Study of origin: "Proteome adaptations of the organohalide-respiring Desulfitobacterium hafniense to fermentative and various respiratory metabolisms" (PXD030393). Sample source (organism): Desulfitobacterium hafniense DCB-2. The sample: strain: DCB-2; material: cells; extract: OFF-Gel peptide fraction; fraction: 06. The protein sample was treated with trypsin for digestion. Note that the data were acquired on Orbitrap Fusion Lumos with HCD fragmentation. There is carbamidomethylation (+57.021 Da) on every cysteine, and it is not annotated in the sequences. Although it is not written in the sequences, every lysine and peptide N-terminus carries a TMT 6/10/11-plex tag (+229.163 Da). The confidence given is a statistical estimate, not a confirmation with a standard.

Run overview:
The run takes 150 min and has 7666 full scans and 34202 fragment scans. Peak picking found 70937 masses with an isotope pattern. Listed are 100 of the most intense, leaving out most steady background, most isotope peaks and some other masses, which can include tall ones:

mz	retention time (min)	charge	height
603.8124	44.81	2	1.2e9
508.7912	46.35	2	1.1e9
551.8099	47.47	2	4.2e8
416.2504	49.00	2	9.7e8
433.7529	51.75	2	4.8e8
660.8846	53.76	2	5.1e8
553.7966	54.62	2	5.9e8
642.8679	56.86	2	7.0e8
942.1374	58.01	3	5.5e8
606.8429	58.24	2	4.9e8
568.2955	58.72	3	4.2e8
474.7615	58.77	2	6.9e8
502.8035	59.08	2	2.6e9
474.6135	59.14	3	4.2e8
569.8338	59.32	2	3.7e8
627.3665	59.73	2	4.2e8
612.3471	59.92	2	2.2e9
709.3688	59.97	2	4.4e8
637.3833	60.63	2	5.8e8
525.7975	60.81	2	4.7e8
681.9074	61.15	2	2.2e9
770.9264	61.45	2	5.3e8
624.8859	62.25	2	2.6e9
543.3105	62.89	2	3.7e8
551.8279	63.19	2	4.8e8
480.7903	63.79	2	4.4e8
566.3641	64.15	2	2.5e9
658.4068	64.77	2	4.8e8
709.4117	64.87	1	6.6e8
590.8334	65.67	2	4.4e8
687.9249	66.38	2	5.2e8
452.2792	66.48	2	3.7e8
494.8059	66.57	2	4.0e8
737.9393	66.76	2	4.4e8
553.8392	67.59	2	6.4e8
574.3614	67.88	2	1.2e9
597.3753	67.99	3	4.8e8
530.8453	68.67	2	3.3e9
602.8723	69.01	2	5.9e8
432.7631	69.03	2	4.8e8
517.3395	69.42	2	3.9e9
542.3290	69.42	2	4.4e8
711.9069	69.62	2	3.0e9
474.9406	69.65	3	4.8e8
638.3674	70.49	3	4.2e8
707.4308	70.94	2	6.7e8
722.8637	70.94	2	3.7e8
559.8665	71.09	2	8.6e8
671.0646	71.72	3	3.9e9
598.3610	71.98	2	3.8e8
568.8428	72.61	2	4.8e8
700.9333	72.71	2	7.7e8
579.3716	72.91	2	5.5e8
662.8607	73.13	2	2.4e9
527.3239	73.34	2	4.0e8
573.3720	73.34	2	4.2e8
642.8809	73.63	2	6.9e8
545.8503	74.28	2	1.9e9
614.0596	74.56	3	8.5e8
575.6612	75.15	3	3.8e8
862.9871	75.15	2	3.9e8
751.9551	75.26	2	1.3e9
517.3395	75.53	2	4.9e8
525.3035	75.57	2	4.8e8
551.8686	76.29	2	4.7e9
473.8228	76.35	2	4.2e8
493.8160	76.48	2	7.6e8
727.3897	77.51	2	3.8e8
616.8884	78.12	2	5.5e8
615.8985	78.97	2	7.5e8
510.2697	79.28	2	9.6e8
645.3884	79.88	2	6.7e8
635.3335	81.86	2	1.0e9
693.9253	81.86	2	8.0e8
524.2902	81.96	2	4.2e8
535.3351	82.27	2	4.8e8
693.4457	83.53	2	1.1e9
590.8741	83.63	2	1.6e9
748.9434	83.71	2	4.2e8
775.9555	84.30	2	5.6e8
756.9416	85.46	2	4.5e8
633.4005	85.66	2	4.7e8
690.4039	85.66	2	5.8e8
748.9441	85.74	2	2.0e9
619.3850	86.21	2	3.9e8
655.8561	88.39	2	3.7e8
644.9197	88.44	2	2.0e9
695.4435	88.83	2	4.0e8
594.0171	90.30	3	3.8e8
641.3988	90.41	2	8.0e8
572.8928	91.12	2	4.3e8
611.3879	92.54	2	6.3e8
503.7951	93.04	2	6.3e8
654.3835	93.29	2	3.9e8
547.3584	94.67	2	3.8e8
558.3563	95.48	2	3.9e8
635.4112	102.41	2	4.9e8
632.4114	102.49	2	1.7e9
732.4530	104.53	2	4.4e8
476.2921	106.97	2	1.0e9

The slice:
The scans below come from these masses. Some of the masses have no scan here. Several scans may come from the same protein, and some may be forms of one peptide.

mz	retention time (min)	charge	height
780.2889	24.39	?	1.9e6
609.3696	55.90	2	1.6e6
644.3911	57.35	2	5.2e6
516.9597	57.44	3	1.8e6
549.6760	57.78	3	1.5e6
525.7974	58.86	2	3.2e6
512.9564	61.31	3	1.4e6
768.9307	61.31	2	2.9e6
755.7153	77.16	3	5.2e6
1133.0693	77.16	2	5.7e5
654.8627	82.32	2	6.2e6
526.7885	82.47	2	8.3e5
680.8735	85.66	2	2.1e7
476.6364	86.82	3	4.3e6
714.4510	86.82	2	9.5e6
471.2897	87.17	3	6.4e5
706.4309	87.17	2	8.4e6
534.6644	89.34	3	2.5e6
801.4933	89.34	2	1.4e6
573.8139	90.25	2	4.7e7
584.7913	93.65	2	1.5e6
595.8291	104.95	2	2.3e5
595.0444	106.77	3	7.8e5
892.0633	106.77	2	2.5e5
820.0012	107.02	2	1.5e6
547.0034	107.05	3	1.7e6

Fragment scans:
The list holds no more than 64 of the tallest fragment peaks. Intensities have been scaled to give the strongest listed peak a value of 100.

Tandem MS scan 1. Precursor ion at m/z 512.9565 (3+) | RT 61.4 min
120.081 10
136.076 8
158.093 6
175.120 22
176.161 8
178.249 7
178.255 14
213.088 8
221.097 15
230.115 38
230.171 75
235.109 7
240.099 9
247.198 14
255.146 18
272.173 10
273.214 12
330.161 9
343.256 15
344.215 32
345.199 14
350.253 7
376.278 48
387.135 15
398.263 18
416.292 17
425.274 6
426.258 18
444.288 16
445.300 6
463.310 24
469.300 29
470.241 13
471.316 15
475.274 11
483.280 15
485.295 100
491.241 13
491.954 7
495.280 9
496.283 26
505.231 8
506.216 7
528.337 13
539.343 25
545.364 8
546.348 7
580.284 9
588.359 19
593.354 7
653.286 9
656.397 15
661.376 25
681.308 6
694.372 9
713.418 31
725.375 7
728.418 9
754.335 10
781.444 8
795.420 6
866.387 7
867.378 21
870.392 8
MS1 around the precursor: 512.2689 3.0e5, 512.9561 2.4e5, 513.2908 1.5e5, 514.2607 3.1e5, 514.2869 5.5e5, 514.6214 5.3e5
Ranking:
#1 IQGQGVDM(ox)SK (confidence 99%)
Fragment assignments: 376.278 (y1), 463.310 (y2), 725.375 (y4), 343.256 (b1), 471.316 (b2), 528.337 (b3), 656.397 (b4), 713.418 (b5), 445.300 (y2-18), 546.348 (y3-64), 661.376 (y4-64), 230.171 (cleaved tag)

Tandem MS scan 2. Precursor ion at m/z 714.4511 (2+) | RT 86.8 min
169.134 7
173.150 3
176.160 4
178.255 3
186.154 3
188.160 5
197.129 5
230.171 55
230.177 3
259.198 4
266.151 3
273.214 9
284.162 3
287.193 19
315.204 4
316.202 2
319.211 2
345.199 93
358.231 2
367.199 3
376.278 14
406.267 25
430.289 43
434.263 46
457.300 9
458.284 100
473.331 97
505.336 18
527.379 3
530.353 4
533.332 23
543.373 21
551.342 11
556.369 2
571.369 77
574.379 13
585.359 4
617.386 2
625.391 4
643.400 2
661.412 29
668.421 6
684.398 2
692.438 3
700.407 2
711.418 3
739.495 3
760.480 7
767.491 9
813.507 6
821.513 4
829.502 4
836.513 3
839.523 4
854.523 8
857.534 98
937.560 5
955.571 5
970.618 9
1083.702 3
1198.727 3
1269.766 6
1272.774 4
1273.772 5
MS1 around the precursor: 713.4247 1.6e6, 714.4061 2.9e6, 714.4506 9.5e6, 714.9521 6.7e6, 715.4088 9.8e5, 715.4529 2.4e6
Ranking:
#1 DIIPVSTPK (confidence 99%)
Fragment assignments: 376.278 (y1), 473.331 (y2), 574.379 (y3), 661.412 (y4), 760.480 (y5), 857.534 (y6), 970.618 (y7), 1083.702 (y8), 345.199 (b1), 458.284 (b2), 571.369 (b3), 668.421 (b4), 767.491 (b5), 854.523 (b6), 955.571 (b7), 556.369 (y3-18), 643.400 (y4-18), 839.523 (y6-18), 836.513 (b6-18), 937.560 (b7-18), 430.289 (a2), 543.373 (a3), 739.495 (a5), 169.134 (int. PV-28), 197.129 (int. PV), 266.151 (int. PVS-18), 284.162 (int. PVS), 230.171 (cleaved tag)

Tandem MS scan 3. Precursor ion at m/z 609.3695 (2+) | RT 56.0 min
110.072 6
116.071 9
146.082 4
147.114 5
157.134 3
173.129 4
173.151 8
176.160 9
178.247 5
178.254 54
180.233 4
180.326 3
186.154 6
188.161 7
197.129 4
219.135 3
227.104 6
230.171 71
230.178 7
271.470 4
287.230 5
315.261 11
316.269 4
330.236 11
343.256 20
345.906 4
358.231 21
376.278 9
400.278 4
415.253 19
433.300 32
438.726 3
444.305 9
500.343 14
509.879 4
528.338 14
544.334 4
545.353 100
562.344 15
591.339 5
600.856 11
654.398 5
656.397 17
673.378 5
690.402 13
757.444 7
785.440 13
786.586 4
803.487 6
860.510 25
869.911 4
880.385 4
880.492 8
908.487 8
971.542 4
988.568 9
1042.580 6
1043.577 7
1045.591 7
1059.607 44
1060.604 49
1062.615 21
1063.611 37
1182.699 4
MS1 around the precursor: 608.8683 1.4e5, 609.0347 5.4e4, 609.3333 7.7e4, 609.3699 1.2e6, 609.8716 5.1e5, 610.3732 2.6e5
Ranking:
#1 QGLQEGK (confidence 99%)
Fragment assignments: 376.278 (y1), 433.300 (y2), 562.344 (y3), 690.402 (y4), 803.487 (y5), 860.510 (y6), 358.231 (b1), 415.253 (b2), 528.338 (b3), 656.397 (b4), 785.440 (b5), 544.334 (y3-18), 673.378 (y4-17), 330.236 (a1), 500.343 (a3), 757.444 (a5), 600.856 (p-17^2), 230.171 (cleaved tag)

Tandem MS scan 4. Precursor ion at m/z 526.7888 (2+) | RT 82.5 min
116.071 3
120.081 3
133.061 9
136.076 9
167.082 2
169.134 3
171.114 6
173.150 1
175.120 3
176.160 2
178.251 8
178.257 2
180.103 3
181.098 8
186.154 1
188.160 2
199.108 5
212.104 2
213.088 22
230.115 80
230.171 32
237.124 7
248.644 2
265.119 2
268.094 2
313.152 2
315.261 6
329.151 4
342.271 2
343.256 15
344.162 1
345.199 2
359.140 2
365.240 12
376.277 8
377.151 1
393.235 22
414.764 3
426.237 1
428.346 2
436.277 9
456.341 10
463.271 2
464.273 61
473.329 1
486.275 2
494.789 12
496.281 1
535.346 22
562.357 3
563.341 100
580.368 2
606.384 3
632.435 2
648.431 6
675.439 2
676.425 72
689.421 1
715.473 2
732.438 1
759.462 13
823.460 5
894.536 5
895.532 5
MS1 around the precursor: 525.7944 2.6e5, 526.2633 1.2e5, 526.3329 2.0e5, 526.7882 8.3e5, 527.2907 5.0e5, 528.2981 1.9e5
Ranking:
#1 YAVLM(ox)PN (confidence 99%)
Fragment assignments: 133.061 (y1), 230.115 (y2), 377.151 (y3), 393.235 (b1), 464.273 (b2), 563.341 (b3), 676.425 (b4), 823.460 (b5), 212.104 (y2-18), 213.088 (y2-17), 313.152 (y3-64), 359.140 (y3-18), 426.237 (y4-64), 759.462 (b5-64), 365.240 (a1), 436.277 (a2), 535.346 (a3), 648.431 (a4), 494.789 (p-64^2), 171.114 (int. AV), 136.076 (immonium Y), 230.171 (cleaved tag)

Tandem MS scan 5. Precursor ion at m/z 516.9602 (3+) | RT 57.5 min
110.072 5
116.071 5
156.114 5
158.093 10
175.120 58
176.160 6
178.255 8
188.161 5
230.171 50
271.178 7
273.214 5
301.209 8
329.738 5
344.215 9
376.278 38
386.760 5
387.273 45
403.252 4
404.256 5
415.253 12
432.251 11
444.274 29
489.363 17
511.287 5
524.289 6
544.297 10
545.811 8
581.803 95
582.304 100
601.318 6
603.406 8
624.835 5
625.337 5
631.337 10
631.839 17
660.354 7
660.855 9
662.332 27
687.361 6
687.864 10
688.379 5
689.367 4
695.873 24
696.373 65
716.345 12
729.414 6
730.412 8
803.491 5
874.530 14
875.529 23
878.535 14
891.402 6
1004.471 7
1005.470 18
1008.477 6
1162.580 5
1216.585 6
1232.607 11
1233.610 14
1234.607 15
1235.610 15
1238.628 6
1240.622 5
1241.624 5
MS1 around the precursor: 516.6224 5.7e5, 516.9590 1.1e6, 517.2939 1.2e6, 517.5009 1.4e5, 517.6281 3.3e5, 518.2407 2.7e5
Ranking:
#1 AKNDCDVLR (confidence 99%)
Fragment assignments: 175.120 (y1), 387.273 (y3), 662.332 (y5), 891.402 (y7), 624.835 (y8^2), 301.209 (b1), 329.738 (b2^2), 386.760 (b3^2), 444.274 (b4^2), 524.289 (b5^2), 581.803 (b6^2), 631.337 (b7^2), 158.093 (y1-17), 271.178 (y2-17), 273.214 (a1), 511.287 (p-17^3), 230.171 (cleaved tag), 582.304 (b6^2+i), 625.337 (y8^2+i)

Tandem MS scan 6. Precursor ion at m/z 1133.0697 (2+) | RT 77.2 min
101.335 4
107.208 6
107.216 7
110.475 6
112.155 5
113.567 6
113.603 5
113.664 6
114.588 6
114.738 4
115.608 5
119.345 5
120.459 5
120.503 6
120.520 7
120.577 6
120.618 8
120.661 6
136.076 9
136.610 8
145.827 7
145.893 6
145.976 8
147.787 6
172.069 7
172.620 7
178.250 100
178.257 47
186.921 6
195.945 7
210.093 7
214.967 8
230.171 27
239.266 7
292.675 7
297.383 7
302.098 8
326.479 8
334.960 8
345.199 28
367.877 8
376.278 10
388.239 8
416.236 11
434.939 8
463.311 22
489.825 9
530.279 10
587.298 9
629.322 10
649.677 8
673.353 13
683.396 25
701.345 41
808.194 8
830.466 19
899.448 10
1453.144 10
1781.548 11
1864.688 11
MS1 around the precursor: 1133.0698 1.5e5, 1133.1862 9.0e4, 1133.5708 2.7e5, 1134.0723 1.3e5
Ranking:
#1 DANGNPTYNSTAFGYSK (confidence 99%)
Fragment assignments: 376.278 (y1), 463.311 (y2), 683.396 (y4), 830.466 (y5), 345.199 (b1), 416.236 (b2), 530.279 (b3), 587.298 (b4), 701.345 (b5), 899.448 (b7), 388.239 (a2), 673.353 (a5), 136.076 (immonium Y), 230.171 (cleaved tag)

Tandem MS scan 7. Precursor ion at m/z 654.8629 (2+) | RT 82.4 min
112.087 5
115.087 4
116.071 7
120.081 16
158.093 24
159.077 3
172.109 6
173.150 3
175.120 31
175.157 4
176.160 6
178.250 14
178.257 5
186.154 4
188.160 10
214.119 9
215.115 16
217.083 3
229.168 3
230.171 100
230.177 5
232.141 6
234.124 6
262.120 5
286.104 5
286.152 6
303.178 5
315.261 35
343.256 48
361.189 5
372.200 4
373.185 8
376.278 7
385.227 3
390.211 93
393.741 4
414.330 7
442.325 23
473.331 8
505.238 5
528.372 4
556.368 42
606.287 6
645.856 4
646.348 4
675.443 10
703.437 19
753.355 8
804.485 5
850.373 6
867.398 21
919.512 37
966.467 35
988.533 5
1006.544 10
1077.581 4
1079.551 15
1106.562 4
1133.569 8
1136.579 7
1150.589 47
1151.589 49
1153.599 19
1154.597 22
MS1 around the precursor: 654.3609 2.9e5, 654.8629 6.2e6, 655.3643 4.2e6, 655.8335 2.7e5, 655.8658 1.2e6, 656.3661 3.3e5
Ranking:
#1 LVNFTDSAGR (confidence 99%)
Fragment assignments: 175.120 (y1), 232.141 (y2), 303.178 (y3), 390.211 (y4), 505.238 (y5), 606.287 (y6), 753.355 (y7), 867.398 (y8), 966.467 (y9), 343.256 (b1), 442.325 (b2), 556.368 (b3), 703.437 (b4), 804.485 (b5), 919.512 (b6), 1006.544 (b7), 1077.581 (b8), 158.093 (y1-17), 215.115 (y2-17), 286.152 (y3-17), 372.200 (y4-18), 373.185 (y4-17), 850.373 (y8-17), 988.533 (b7-18), 315.261 (a1), 414.330 (a2), 528.372 (a3), 675.443 (a4), 645.856 (p-18^2), 646.348 (p-17^2), 159.077 (int. SA), 214.119 (int. VN), 217.083 (int. TD), 234.124 (int. NF-28), 262.120 (int. NF), 361.189 (int. VNF), 112.087 (immonium R-17), 120.081 (immonium F), 230.171 (cleaved tag)

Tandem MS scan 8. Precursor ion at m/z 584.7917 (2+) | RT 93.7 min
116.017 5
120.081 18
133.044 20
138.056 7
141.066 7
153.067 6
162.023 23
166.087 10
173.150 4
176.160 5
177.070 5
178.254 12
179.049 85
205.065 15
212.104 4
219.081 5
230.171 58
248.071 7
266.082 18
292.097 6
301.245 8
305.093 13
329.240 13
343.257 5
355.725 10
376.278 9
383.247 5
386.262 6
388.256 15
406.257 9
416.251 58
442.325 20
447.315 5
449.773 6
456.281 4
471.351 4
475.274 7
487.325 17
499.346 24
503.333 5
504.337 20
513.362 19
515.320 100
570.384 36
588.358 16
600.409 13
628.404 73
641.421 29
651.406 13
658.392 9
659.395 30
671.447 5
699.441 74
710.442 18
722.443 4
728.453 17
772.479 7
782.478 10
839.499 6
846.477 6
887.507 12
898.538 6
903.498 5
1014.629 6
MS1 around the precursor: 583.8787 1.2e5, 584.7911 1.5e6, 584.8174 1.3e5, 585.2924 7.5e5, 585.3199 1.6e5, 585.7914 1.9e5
Ranking:
#1 WVIAM(ox)GSC (confidence 99%)
Fragment assignments: 179.049 (y1), 266.082 (y2), 416.251 (b1), 515.320 (b2), 628.404 (b3), 699.441 (b4), 846.477 (b5), 903.498 (b6), 248.071 (y2-18), 305.093 (y3-18), 782.478 (b5-64), 839.499 (b6-64), 388.256 (a1), 487.325 (a2), 600.409 (a3), 671.447 (a4), 177.070 (int. M(ox)G-28), 205.065 (int. M(ox)G), 219.081 (int. AM(ox)), 292.097 (int. M(ox)GS), 133.044 (immonium C(cam)), 230.171 (cleaved tag)

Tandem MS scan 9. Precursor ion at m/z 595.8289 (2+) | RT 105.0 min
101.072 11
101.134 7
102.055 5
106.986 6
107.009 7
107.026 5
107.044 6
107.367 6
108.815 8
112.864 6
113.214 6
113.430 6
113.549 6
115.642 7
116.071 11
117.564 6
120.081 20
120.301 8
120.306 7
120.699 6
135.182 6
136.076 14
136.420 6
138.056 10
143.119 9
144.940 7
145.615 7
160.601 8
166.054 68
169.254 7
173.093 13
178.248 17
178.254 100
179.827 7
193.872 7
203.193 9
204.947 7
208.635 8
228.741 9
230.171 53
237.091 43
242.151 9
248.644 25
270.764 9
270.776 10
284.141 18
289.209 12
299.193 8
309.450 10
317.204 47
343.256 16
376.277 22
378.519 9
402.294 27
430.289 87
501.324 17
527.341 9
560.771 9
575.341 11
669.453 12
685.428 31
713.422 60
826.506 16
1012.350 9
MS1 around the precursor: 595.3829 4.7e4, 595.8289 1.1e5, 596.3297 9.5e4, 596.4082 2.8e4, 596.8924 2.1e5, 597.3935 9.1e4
Ranking:
#1 SIPWIQAM(ox) (confidence 99%)
Fragment assignments: 166.054 (y1), 237.091 (y2), 317.204 (b1), 430.289 (b2), 527.341 (b3), 713.422 (b4), 826.506 (b5), 102.055 (y1-64), 173.093 (y2-64), 289.209 (a1), 402.294 (a2), 685.428 (a4), 101.072 (immonium Q), 230.171 (cleaved tag)

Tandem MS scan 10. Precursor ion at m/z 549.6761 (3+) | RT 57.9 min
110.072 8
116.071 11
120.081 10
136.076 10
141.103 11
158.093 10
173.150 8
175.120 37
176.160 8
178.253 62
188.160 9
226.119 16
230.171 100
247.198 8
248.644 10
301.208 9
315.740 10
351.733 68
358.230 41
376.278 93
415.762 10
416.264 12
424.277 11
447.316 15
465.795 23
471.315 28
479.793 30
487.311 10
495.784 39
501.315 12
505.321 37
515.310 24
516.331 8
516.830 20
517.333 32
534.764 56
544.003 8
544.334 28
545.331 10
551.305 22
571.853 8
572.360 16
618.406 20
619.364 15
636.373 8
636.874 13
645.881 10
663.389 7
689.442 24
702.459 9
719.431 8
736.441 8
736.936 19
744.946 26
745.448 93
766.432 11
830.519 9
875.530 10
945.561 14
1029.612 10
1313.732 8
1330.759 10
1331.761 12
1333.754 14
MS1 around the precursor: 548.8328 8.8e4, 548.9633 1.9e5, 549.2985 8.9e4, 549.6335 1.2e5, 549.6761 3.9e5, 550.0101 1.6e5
Ranking:
#1 KDQQAIEK (confidence 99%)
Fragment assignments: 376.278 (y1), 505.321 (y2), 618.406 (y3), 689.442 (y4), 945.561 (y6), 702.459 (b2), 351.733 (b2^2), 830.519 (b3), 415.762 (b3^2), 479.793 (b4^2), 1029.612 (b5), 515.310 (b5^2), 571.853 (b6^2), 636.373 (b7^2), 487.311 (y2-18), 544.003 (p-17^3), 230.171 (cleaved tag)

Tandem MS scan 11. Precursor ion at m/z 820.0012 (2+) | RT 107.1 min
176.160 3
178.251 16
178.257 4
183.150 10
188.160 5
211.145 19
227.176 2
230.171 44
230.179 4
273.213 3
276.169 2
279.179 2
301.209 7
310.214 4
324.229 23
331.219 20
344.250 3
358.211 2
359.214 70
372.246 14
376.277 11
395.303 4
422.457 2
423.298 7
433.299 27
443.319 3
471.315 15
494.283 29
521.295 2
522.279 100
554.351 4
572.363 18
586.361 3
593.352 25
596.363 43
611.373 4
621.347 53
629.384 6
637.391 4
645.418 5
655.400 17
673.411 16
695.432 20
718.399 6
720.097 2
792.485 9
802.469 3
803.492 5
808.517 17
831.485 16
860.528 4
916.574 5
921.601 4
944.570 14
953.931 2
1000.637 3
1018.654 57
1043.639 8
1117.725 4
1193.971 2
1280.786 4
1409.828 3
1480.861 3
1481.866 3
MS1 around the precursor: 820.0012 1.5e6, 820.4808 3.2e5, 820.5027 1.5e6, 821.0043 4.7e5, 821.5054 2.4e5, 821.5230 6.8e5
Ranking:
#1 EYVPLLVYGK (confidence 99%)
Fragment assignments: 376.277 (y1), 433.299 (y2), 596.363 (y3), 695.432 (y4), 808.517 (y5), 921.601 (y6), 1018.654 (y7), 1117.725 (y8), 1280.786 (y9), 359.214 (b1), 522.279 (b2), 621.347 (b3), 718.399 (b4), 831.485 (b5), 944.570 (b6), 1043.639 (b7), 331.219 (a1), 494.283 (a2), 593.352 (a3), 803.492 (a5), 916.574 (a6), 183.150 (int. PL-28), 211.145 (int. PL), 227.176 (int. LL), 310.214 (int. VPL), 324.229 (int. PLL), 423.298 (int. VPLL), 586.361 (int. PLLVY), 230.171 (cleaved tag)

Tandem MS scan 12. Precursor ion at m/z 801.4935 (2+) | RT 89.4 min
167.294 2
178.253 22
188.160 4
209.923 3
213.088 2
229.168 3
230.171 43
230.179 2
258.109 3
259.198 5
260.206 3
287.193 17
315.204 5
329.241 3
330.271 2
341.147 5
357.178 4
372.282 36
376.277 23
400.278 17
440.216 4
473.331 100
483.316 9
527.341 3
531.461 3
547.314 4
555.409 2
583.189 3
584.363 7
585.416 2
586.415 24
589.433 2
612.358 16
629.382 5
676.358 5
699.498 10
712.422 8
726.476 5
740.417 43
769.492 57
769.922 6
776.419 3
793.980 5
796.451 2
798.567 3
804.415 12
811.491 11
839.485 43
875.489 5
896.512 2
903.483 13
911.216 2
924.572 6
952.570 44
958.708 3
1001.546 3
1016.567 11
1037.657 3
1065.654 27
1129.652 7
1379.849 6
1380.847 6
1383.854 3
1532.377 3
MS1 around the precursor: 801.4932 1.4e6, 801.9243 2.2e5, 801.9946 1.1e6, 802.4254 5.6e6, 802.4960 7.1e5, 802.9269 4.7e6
Ranking:
#1 GIM(ox)EQVILPK (confidence 99%)
Fragment assignments: 376.277 (y1), 473.331 (y2), 586.415 (y3), 699.498 (y4), 798.567 (y5), 287.193 (b1), 400.278 (b2), 547.314 (b3), 676.358 (b4), 804.415 (b5), 903.483 (b6), 1016.567 (b7), 1129.652 (b8), 1037.657 (y7-18), 483.316 (b3-64), 612.358 (b4-64), 740.417 (b5-64), 839.485 (b6-64), 952.570 (b7-64), 1065.654 (b8-64), 259.198 (a1), 372.282 (a2), 776.419 (a5), 875.489 (a6), 769.492 (p-64^2), 357.178 (int. EQV), 230.171 (cleaved tag)

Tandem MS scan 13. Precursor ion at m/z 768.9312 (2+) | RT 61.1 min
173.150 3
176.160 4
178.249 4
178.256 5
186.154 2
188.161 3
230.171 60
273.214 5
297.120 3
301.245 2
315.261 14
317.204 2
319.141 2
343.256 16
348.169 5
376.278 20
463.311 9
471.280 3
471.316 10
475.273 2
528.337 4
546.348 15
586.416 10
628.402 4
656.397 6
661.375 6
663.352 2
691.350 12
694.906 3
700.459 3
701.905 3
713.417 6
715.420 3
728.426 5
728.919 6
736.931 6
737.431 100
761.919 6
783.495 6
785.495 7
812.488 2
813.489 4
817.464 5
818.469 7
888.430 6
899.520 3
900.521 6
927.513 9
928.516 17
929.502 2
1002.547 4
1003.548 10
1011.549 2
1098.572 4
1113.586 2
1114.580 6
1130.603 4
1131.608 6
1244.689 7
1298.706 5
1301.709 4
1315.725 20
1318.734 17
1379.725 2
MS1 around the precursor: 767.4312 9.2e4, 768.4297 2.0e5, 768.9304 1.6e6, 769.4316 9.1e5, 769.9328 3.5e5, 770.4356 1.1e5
Same neutral mass as scan 1, at another charge and at about the same time. The peaks in common include scan 1's b1, b2, b3, b4, b5, y1 and y2.
Ranking:
#1 IQGQGVDM(ox)SK (confidence 99%)
Fragment assignments: 376.278 (y1), 463.311 (y2), 343.256 (b1), 471.316 (b2), 528.337 (b3), 656.397 (b4), 713.417 (b5), 812.488 (b6), 927.513 (b7), 546.348 (y3-64), 661.375 (y4-64), 817.464 (y6-64), 1002.547 (y8-64), 1130.603 (y9-64), 315.261 (a1), 628.402 (a4), 899.520 (a7), 736.931 (p-64^2), 230.171 (cleaved tag)

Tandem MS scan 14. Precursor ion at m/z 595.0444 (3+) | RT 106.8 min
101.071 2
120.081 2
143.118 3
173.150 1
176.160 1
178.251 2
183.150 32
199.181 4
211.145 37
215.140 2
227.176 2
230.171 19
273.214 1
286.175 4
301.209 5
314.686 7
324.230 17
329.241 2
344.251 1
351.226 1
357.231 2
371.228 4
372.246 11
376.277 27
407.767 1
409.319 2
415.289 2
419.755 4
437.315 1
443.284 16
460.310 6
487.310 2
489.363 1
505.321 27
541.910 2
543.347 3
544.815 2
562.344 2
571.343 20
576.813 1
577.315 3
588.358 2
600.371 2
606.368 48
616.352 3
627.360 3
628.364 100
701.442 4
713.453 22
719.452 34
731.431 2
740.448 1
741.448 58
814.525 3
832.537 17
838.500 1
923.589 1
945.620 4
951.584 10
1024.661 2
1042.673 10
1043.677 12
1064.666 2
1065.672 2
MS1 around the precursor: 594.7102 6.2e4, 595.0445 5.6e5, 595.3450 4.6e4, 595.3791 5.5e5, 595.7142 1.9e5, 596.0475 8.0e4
Ranking:
#1 AAAQGIPLLLTEK (confidence 99%)
Fragment assignments: 376.277 (y1), 505.321 (y2), 606.368 (y3), 719.452 (y4), 832.537 (y5), 945.620 (y6), 1042.673 (y7), 301.209 (b1), 372.246 (b2), 443.284 (b3), 571.343 (b4), 628.364 (b5), 741.448 (b6), 838.500 (b7), 951.584 (b8), 1064.666 (b9), 487.310 (y2-18), 588.358 (y3-18), 701.442 (y4-18), 351.226 (y4-18^2), 814.525 (y5-18), 407.767 (y5-18^2), 1024.661 (y7-18), 273.214 (a1), 344.251 (a2), 415.289 (a3), 543.347 (a4), 600.371 (a5), 713.453 (a6), 923.589 (a8), 183.150 (int. IP-28), 199.181 (int. LL-28), 211.145 (int. IP), 215.140 (int. LT), 227.176 (int. LL), 324.230 (int. IPL), 437.315 (int. IPLL), 101.071 (immonium Q), 230.171 (cleaved tag), 1043.677 (y7+i), 1065.672 (b9+i)

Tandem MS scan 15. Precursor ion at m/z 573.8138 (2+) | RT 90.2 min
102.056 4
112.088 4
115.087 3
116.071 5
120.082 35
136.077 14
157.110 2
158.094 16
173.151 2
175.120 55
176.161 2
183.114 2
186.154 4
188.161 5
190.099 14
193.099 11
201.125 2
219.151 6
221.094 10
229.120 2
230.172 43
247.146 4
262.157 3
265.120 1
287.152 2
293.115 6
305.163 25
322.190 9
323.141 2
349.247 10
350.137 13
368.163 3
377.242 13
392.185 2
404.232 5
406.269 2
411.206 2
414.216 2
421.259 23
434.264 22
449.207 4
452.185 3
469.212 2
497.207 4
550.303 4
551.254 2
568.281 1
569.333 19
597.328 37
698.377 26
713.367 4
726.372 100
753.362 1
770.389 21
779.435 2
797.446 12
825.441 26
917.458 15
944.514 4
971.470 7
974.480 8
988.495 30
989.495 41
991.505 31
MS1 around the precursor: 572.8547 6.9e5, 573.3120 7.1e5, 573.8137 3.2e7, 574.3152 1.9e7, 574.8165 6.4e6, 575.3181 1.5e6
Ranking:
#1 FGYEVFR (confidence 99%)
Fragment assignments: 175.120 (y1), 322.190 (y2), 421.259 (y3), 550.303 (y4), 713.367 (y5), 770.389 (y6), 377.242 (b1), 434.264 (b2), 597.328 (b3), 726.372 (b4), 825.441 (b5), 157.110 (y1-18), 158.094 (y1-17), 305.163 (y2-17), 404.232 (y3-17), 753.362 (y6-17), 349.247 (a1), 406.269 (a2), 569.333 (a3), 698.377 (a4), 797.446 (a5), 193.099 (int. GY-28), 201.125 (int. EV-28), 219.151 (int. VF-28), 221.094 (int. GY), 229.120 (int. EV), 247.146 (int. VF), 265.120 (int. YE-28), 293.115 (int. YE), 350.137 (int. GYE), 392.185 (int. YEV), 449.207 (int. GYEV), 102.056 (immonium E), 112.088 (immonium R-17), 120.082 (immonium F), 136.077 (immonium Y), 230.172 (cleaved tag)

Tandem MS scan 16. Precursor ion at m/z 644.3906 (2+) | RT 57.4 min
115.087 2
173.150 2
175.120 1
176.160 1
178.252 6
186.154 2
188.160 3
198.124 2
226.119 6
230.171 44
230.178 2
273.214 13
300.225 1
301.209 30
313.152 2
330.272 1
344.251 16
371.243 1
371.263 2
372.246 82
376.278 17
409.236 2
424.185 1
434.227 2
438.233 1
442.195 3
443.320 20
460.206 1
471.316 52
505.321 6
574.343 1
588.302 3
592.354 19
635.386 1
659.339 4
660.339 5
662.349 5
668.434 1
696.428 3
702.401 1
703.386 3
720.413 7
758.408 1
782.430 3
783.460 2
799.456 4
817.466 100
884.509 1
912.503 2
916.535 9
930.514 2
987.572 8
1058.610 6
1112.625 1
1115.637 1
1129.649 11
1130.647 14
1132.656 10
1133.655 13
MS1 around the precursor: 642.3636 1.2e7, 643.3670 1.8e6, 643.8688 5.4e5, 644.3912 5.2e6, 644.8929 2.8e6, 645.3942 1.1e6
Ranking:
#1 AAVPQSEK (confidence 99%)
Fragment assignments: 376.278 (y1), 505.321 (y2), 592.354 (y3), 720.413 (y4), 817.466 (y5), 409.236 (y5^2), 916.535 (y6), 987.572 (y7), 301.209 (b1), 372.246 (b2), 471.316 (b3), 696.428 (b5), 783.460 (b6), 912.503 (b7), 574.343 (y3-18), 702.401 (y4-18), 703.386 (y4-17), 799.456 (y5-18), 273.214 (a1), 344.251 (a2), 443.320 (a3), 668.434 (a5), 884.509 (a7), 635.386 (p-18^2), 198.124 (int. PQ-28), 226.119 (int. PQ), 313.152 (int. PQS), 442.195 (int. PQSE), 230.171 (cleaved tag)

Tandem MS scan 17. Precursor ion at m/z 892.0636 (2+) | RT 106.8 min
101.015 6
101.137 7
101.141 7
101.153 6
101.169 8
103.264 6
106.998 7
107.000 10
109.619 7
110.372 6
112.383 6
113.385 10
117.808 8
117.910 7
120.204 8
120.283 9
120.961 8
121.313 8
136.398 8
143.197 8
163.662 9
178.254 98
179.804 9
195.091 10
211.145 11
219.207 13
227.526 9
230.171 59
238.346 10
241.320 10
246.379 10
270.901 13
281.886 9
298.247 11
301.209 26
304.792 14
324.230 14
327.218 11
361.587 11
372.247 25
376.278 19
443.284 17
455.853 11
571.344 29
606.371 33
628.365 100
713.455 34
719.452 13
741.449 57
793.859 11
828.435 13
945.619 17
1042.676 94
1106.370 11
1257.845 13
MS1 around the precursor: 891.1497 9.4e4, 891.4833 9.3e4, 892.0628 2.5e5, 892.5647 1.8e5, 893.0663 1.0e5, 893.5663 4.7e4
Same neutral mass as scan 14, in a different charge state and at about the same time. Shared peaks include scan 14's b4, b5, b6, y1, y3, y4, y6 and y7.
Ranking:
#1 AAAQGIPLLLTEK (confidence 99%)
Fragment assignments: 376.278 (y1), 606.371 (y3), 719.452 (y4), 945.619 (y6), 1042.676 (y7), 301.209 (b1), 372.247 (b2), 443.284 (b3), 571.344 (b4), 628.365 (b5), 741.449 (b6), 713.455 (a6), 211.145 (int. IP), 324.230 (int. IPL), 230.171 (cleaved tag)

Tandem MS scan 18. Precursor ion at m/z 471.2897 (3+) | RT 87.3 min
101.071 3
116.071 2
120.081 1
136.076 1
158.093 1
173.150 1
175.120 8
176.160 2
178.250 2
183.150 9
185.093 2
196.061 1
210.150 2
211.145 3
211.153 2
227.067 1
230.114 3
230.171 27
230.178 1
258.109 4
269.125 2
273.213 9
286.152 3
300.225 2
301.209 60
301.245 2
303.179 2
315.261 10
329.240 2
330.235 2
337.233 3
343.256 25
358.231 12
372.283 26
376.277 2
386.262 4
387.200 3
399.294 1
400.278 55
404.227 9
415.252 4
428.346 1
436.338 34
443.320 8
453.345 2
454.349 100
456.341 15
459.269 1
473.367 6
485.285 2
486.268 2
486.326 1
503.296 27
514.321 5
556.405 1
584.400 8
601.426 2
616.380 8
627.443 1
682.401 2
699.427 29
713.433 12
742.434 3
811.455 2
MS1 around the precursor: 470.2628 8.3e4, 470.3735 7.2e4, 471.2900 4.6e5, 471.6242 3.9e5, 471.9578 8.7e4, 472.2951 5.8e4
Ranking:
#1 ILQDPIVTQR (confidence 99%)
Fragment assignments: 175.120 (y1), 303.179 (y2), 404.227 (y3), 503.296 (y4), 616.380 (y5), 713.433 (y6), 343.256 (b1), 456.341 (b2), 584.400 (b3), 699.427 (b4), 158.093 (y1-17), 286.152 (y2-17), 387.200 (y3-17), 485.285 (y4-18), 486.268 (y4-17), 682.401 (b4-17), 315.261 (a1), 428.346 (a2), 556.405 (a3), 101.071 (immonium Q), 230.171 (cleaved tag)

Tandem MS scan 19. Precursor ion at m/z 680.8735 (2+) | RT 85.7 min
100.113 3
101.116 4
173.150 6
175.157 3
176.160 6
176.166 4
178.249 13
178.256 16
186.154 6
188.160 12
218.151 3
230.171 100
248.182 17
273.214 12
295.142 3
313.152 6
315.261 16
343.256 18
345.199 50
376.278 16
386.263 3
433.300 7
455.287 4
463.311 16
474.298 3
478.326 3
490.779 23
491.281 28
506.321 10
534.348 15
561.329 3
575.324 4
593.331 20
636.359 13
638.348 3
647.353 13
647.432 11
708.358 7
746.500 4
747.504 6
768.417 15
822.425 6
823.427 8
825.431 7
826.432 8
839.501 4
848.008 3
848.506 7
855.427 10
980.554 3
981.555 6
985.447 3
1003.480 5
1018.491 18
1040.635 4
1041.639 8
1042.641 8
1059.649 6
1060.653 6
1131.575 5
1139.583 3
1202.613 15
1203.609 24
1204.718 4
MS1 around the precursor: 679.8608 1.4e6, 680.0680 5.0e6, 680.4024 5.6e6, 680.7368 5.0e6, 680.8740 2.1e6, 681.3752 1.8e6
Ranking:
#1 LYFDCGK (confidence 99%)
Fragment assignments: 376.278 (y1), 433.300 (y2), 593.331 (y3), 708.358 (y4), 855.427 (y5), 1018.491 (y6), 343.256 (b1), 506.321 (b2), 768.417 (b4), 575.324 (y3-18), 315.261 (a1), 478.326 (a2), 230.171 (cleaved tag)

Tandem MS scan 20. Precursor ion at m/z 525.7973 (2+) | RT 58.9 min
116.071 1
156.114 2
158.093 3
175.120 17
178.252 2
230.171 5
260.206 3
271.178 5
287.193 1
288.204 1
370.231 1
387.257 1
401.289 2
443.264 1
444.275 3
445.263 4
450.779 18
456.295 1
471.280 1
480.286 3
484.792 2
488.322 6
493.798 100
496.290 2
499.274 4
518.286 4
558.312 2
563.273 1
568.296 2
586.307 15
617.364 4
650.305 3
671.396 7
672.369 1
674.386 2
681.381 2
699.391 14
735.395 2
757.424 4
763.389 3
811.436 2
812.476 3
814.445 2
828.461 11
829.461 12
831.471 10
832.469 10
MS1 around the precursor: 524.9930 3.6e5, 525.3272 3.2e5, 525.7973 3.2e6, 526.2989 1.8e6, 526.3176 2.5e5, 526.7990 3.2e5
Ranking:
#1 GM(ox)ESLIR (confidence 50%)
#2 GM(ox)ESIIR (confidence 50%)
Mass alone cannot separate the I and L versions.
Fragment assignments under the best match: 175.120 (y1), 288.204 (y2), 401.289 (y3), 488.322 (y4), 617.364 (y5), 287.193 (b1), 563.273 (b3), 650.305 (b4), 763.389 (b5), 158.093 (y1-17), 271.178 (y2-17), 370.231 (b2-64), 499.274 (b3-64), 586.307 (b4-64), 699.391 (b5-64), 812.476 (b6-64), 735.395 (a5), 493.798 (p-64^2), 230.171 (cleaved tag)

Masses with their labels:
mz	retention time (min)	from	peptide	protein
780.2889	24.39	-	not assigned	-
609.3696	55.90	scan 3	QGLQEGK	mutS2
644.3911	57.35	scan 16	AAVPQSEK	Glycoside hydrolase family 18 (B8FWJ2)
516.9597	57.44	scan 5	AKNDCDVLR	Methyltransferase type 12 (B8FVR5)
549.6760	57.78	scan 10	KDQQAIEK	mutS2
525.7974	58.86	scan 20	GM(ox)ESLIR (I or L uncertain)	Glycoside hydrolase family 18 (B8FWJ2)
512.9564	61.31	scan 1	IQGQGVDM(ox)SK	Glycoside hydrolase family 18 (B8FWJ2)
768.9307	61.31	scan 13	IQGQGVDM(ox)SK	Glycoside hydrolase family 18 (B8FWJ2)
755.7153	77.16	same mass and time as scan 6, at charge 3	DANGNPTYNSTAFGYSK	Glycoside hydrolase family 18 (B8FWJ2)
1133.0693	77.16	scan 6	DANGNPTYNSTAFGYSK	Glycoside hydrolase family 18 (B8FWJ2)
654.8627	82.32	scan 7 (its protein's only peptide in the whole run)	LVNFTDSAGR	Periplasmic binding protein (B8FUK0) (rests on one peptide)
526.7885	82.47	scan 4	YAVLM(ox)PN	Ribonuclease, Rne/Rng family (B8FUS4)
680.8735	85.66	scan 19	LYFDCGK	Methyltransferase type 12 (B8FVR5)
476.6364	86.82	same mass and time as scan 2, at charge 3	DIIPVSTPK	dnaA
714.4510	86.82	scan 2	DIIPVSTPK	dnaA
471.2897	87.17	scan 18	ILQDPIVTQR	mutS2
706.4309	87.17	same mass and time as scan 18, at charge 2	ILQDPIVTQR	mutS2
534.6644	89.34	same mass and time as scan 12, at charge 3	GIM(ox)EQVILPK	mutS2
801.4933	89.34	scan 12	GIM(ox)EQVILPK	mutS2
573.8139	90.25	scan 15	FGYEVFR	nuoB
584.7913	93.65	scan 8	WVIAM(ox)GSC	nuoB
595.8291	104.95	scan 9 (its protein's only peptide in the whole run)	SIPWIQAM(ox)	Aldo/keto reductase (B8FQC0) (rests on one peptide)
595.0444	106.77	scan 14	AAAQGIPLLLTEK	Glycoside hydrolase family 18 (B8FWJ2)
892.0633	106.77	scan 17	AAAQGIPLLLTEK	Glycoside hydrolase family 18 (B8FWJ2)
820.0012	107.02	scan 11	EYVPLLVYGK	deoB
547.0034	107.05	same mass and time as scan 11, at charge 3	EYVPLLVYGK	deoB

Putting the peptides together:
- Scans 1, 6, 13, 14, 16, 17 and 20: 5 peptides of Glycoside hydrolase family 18 (Dhaf_4489, B8FWJ2). These scans cover residues 160-167, 186-198, 330-336, 557-566 and 584-600 of its 688 residues.
- Scans 3, 10, 12 and 18: 4 peptides of Endonuclease MutS2 (mutS2, B8G0M9). These scans cover residues 106-112, 120-129, 183-192 and 601-608 of its 789 residues.
- Scans 5 and 19: 2 peptides of Methyltransferase type 12 (Dhaf_4464, B8FVR5). These scans cover residues 260-266 and 490-498 of its 543 residues.
- Scans 8 and 15: 2 peptides of NADH-quinone oxidoreductase subunit B (nuoB, B8FRK6). These scans cover residues 64-70 and 105-112 of its 173 residues.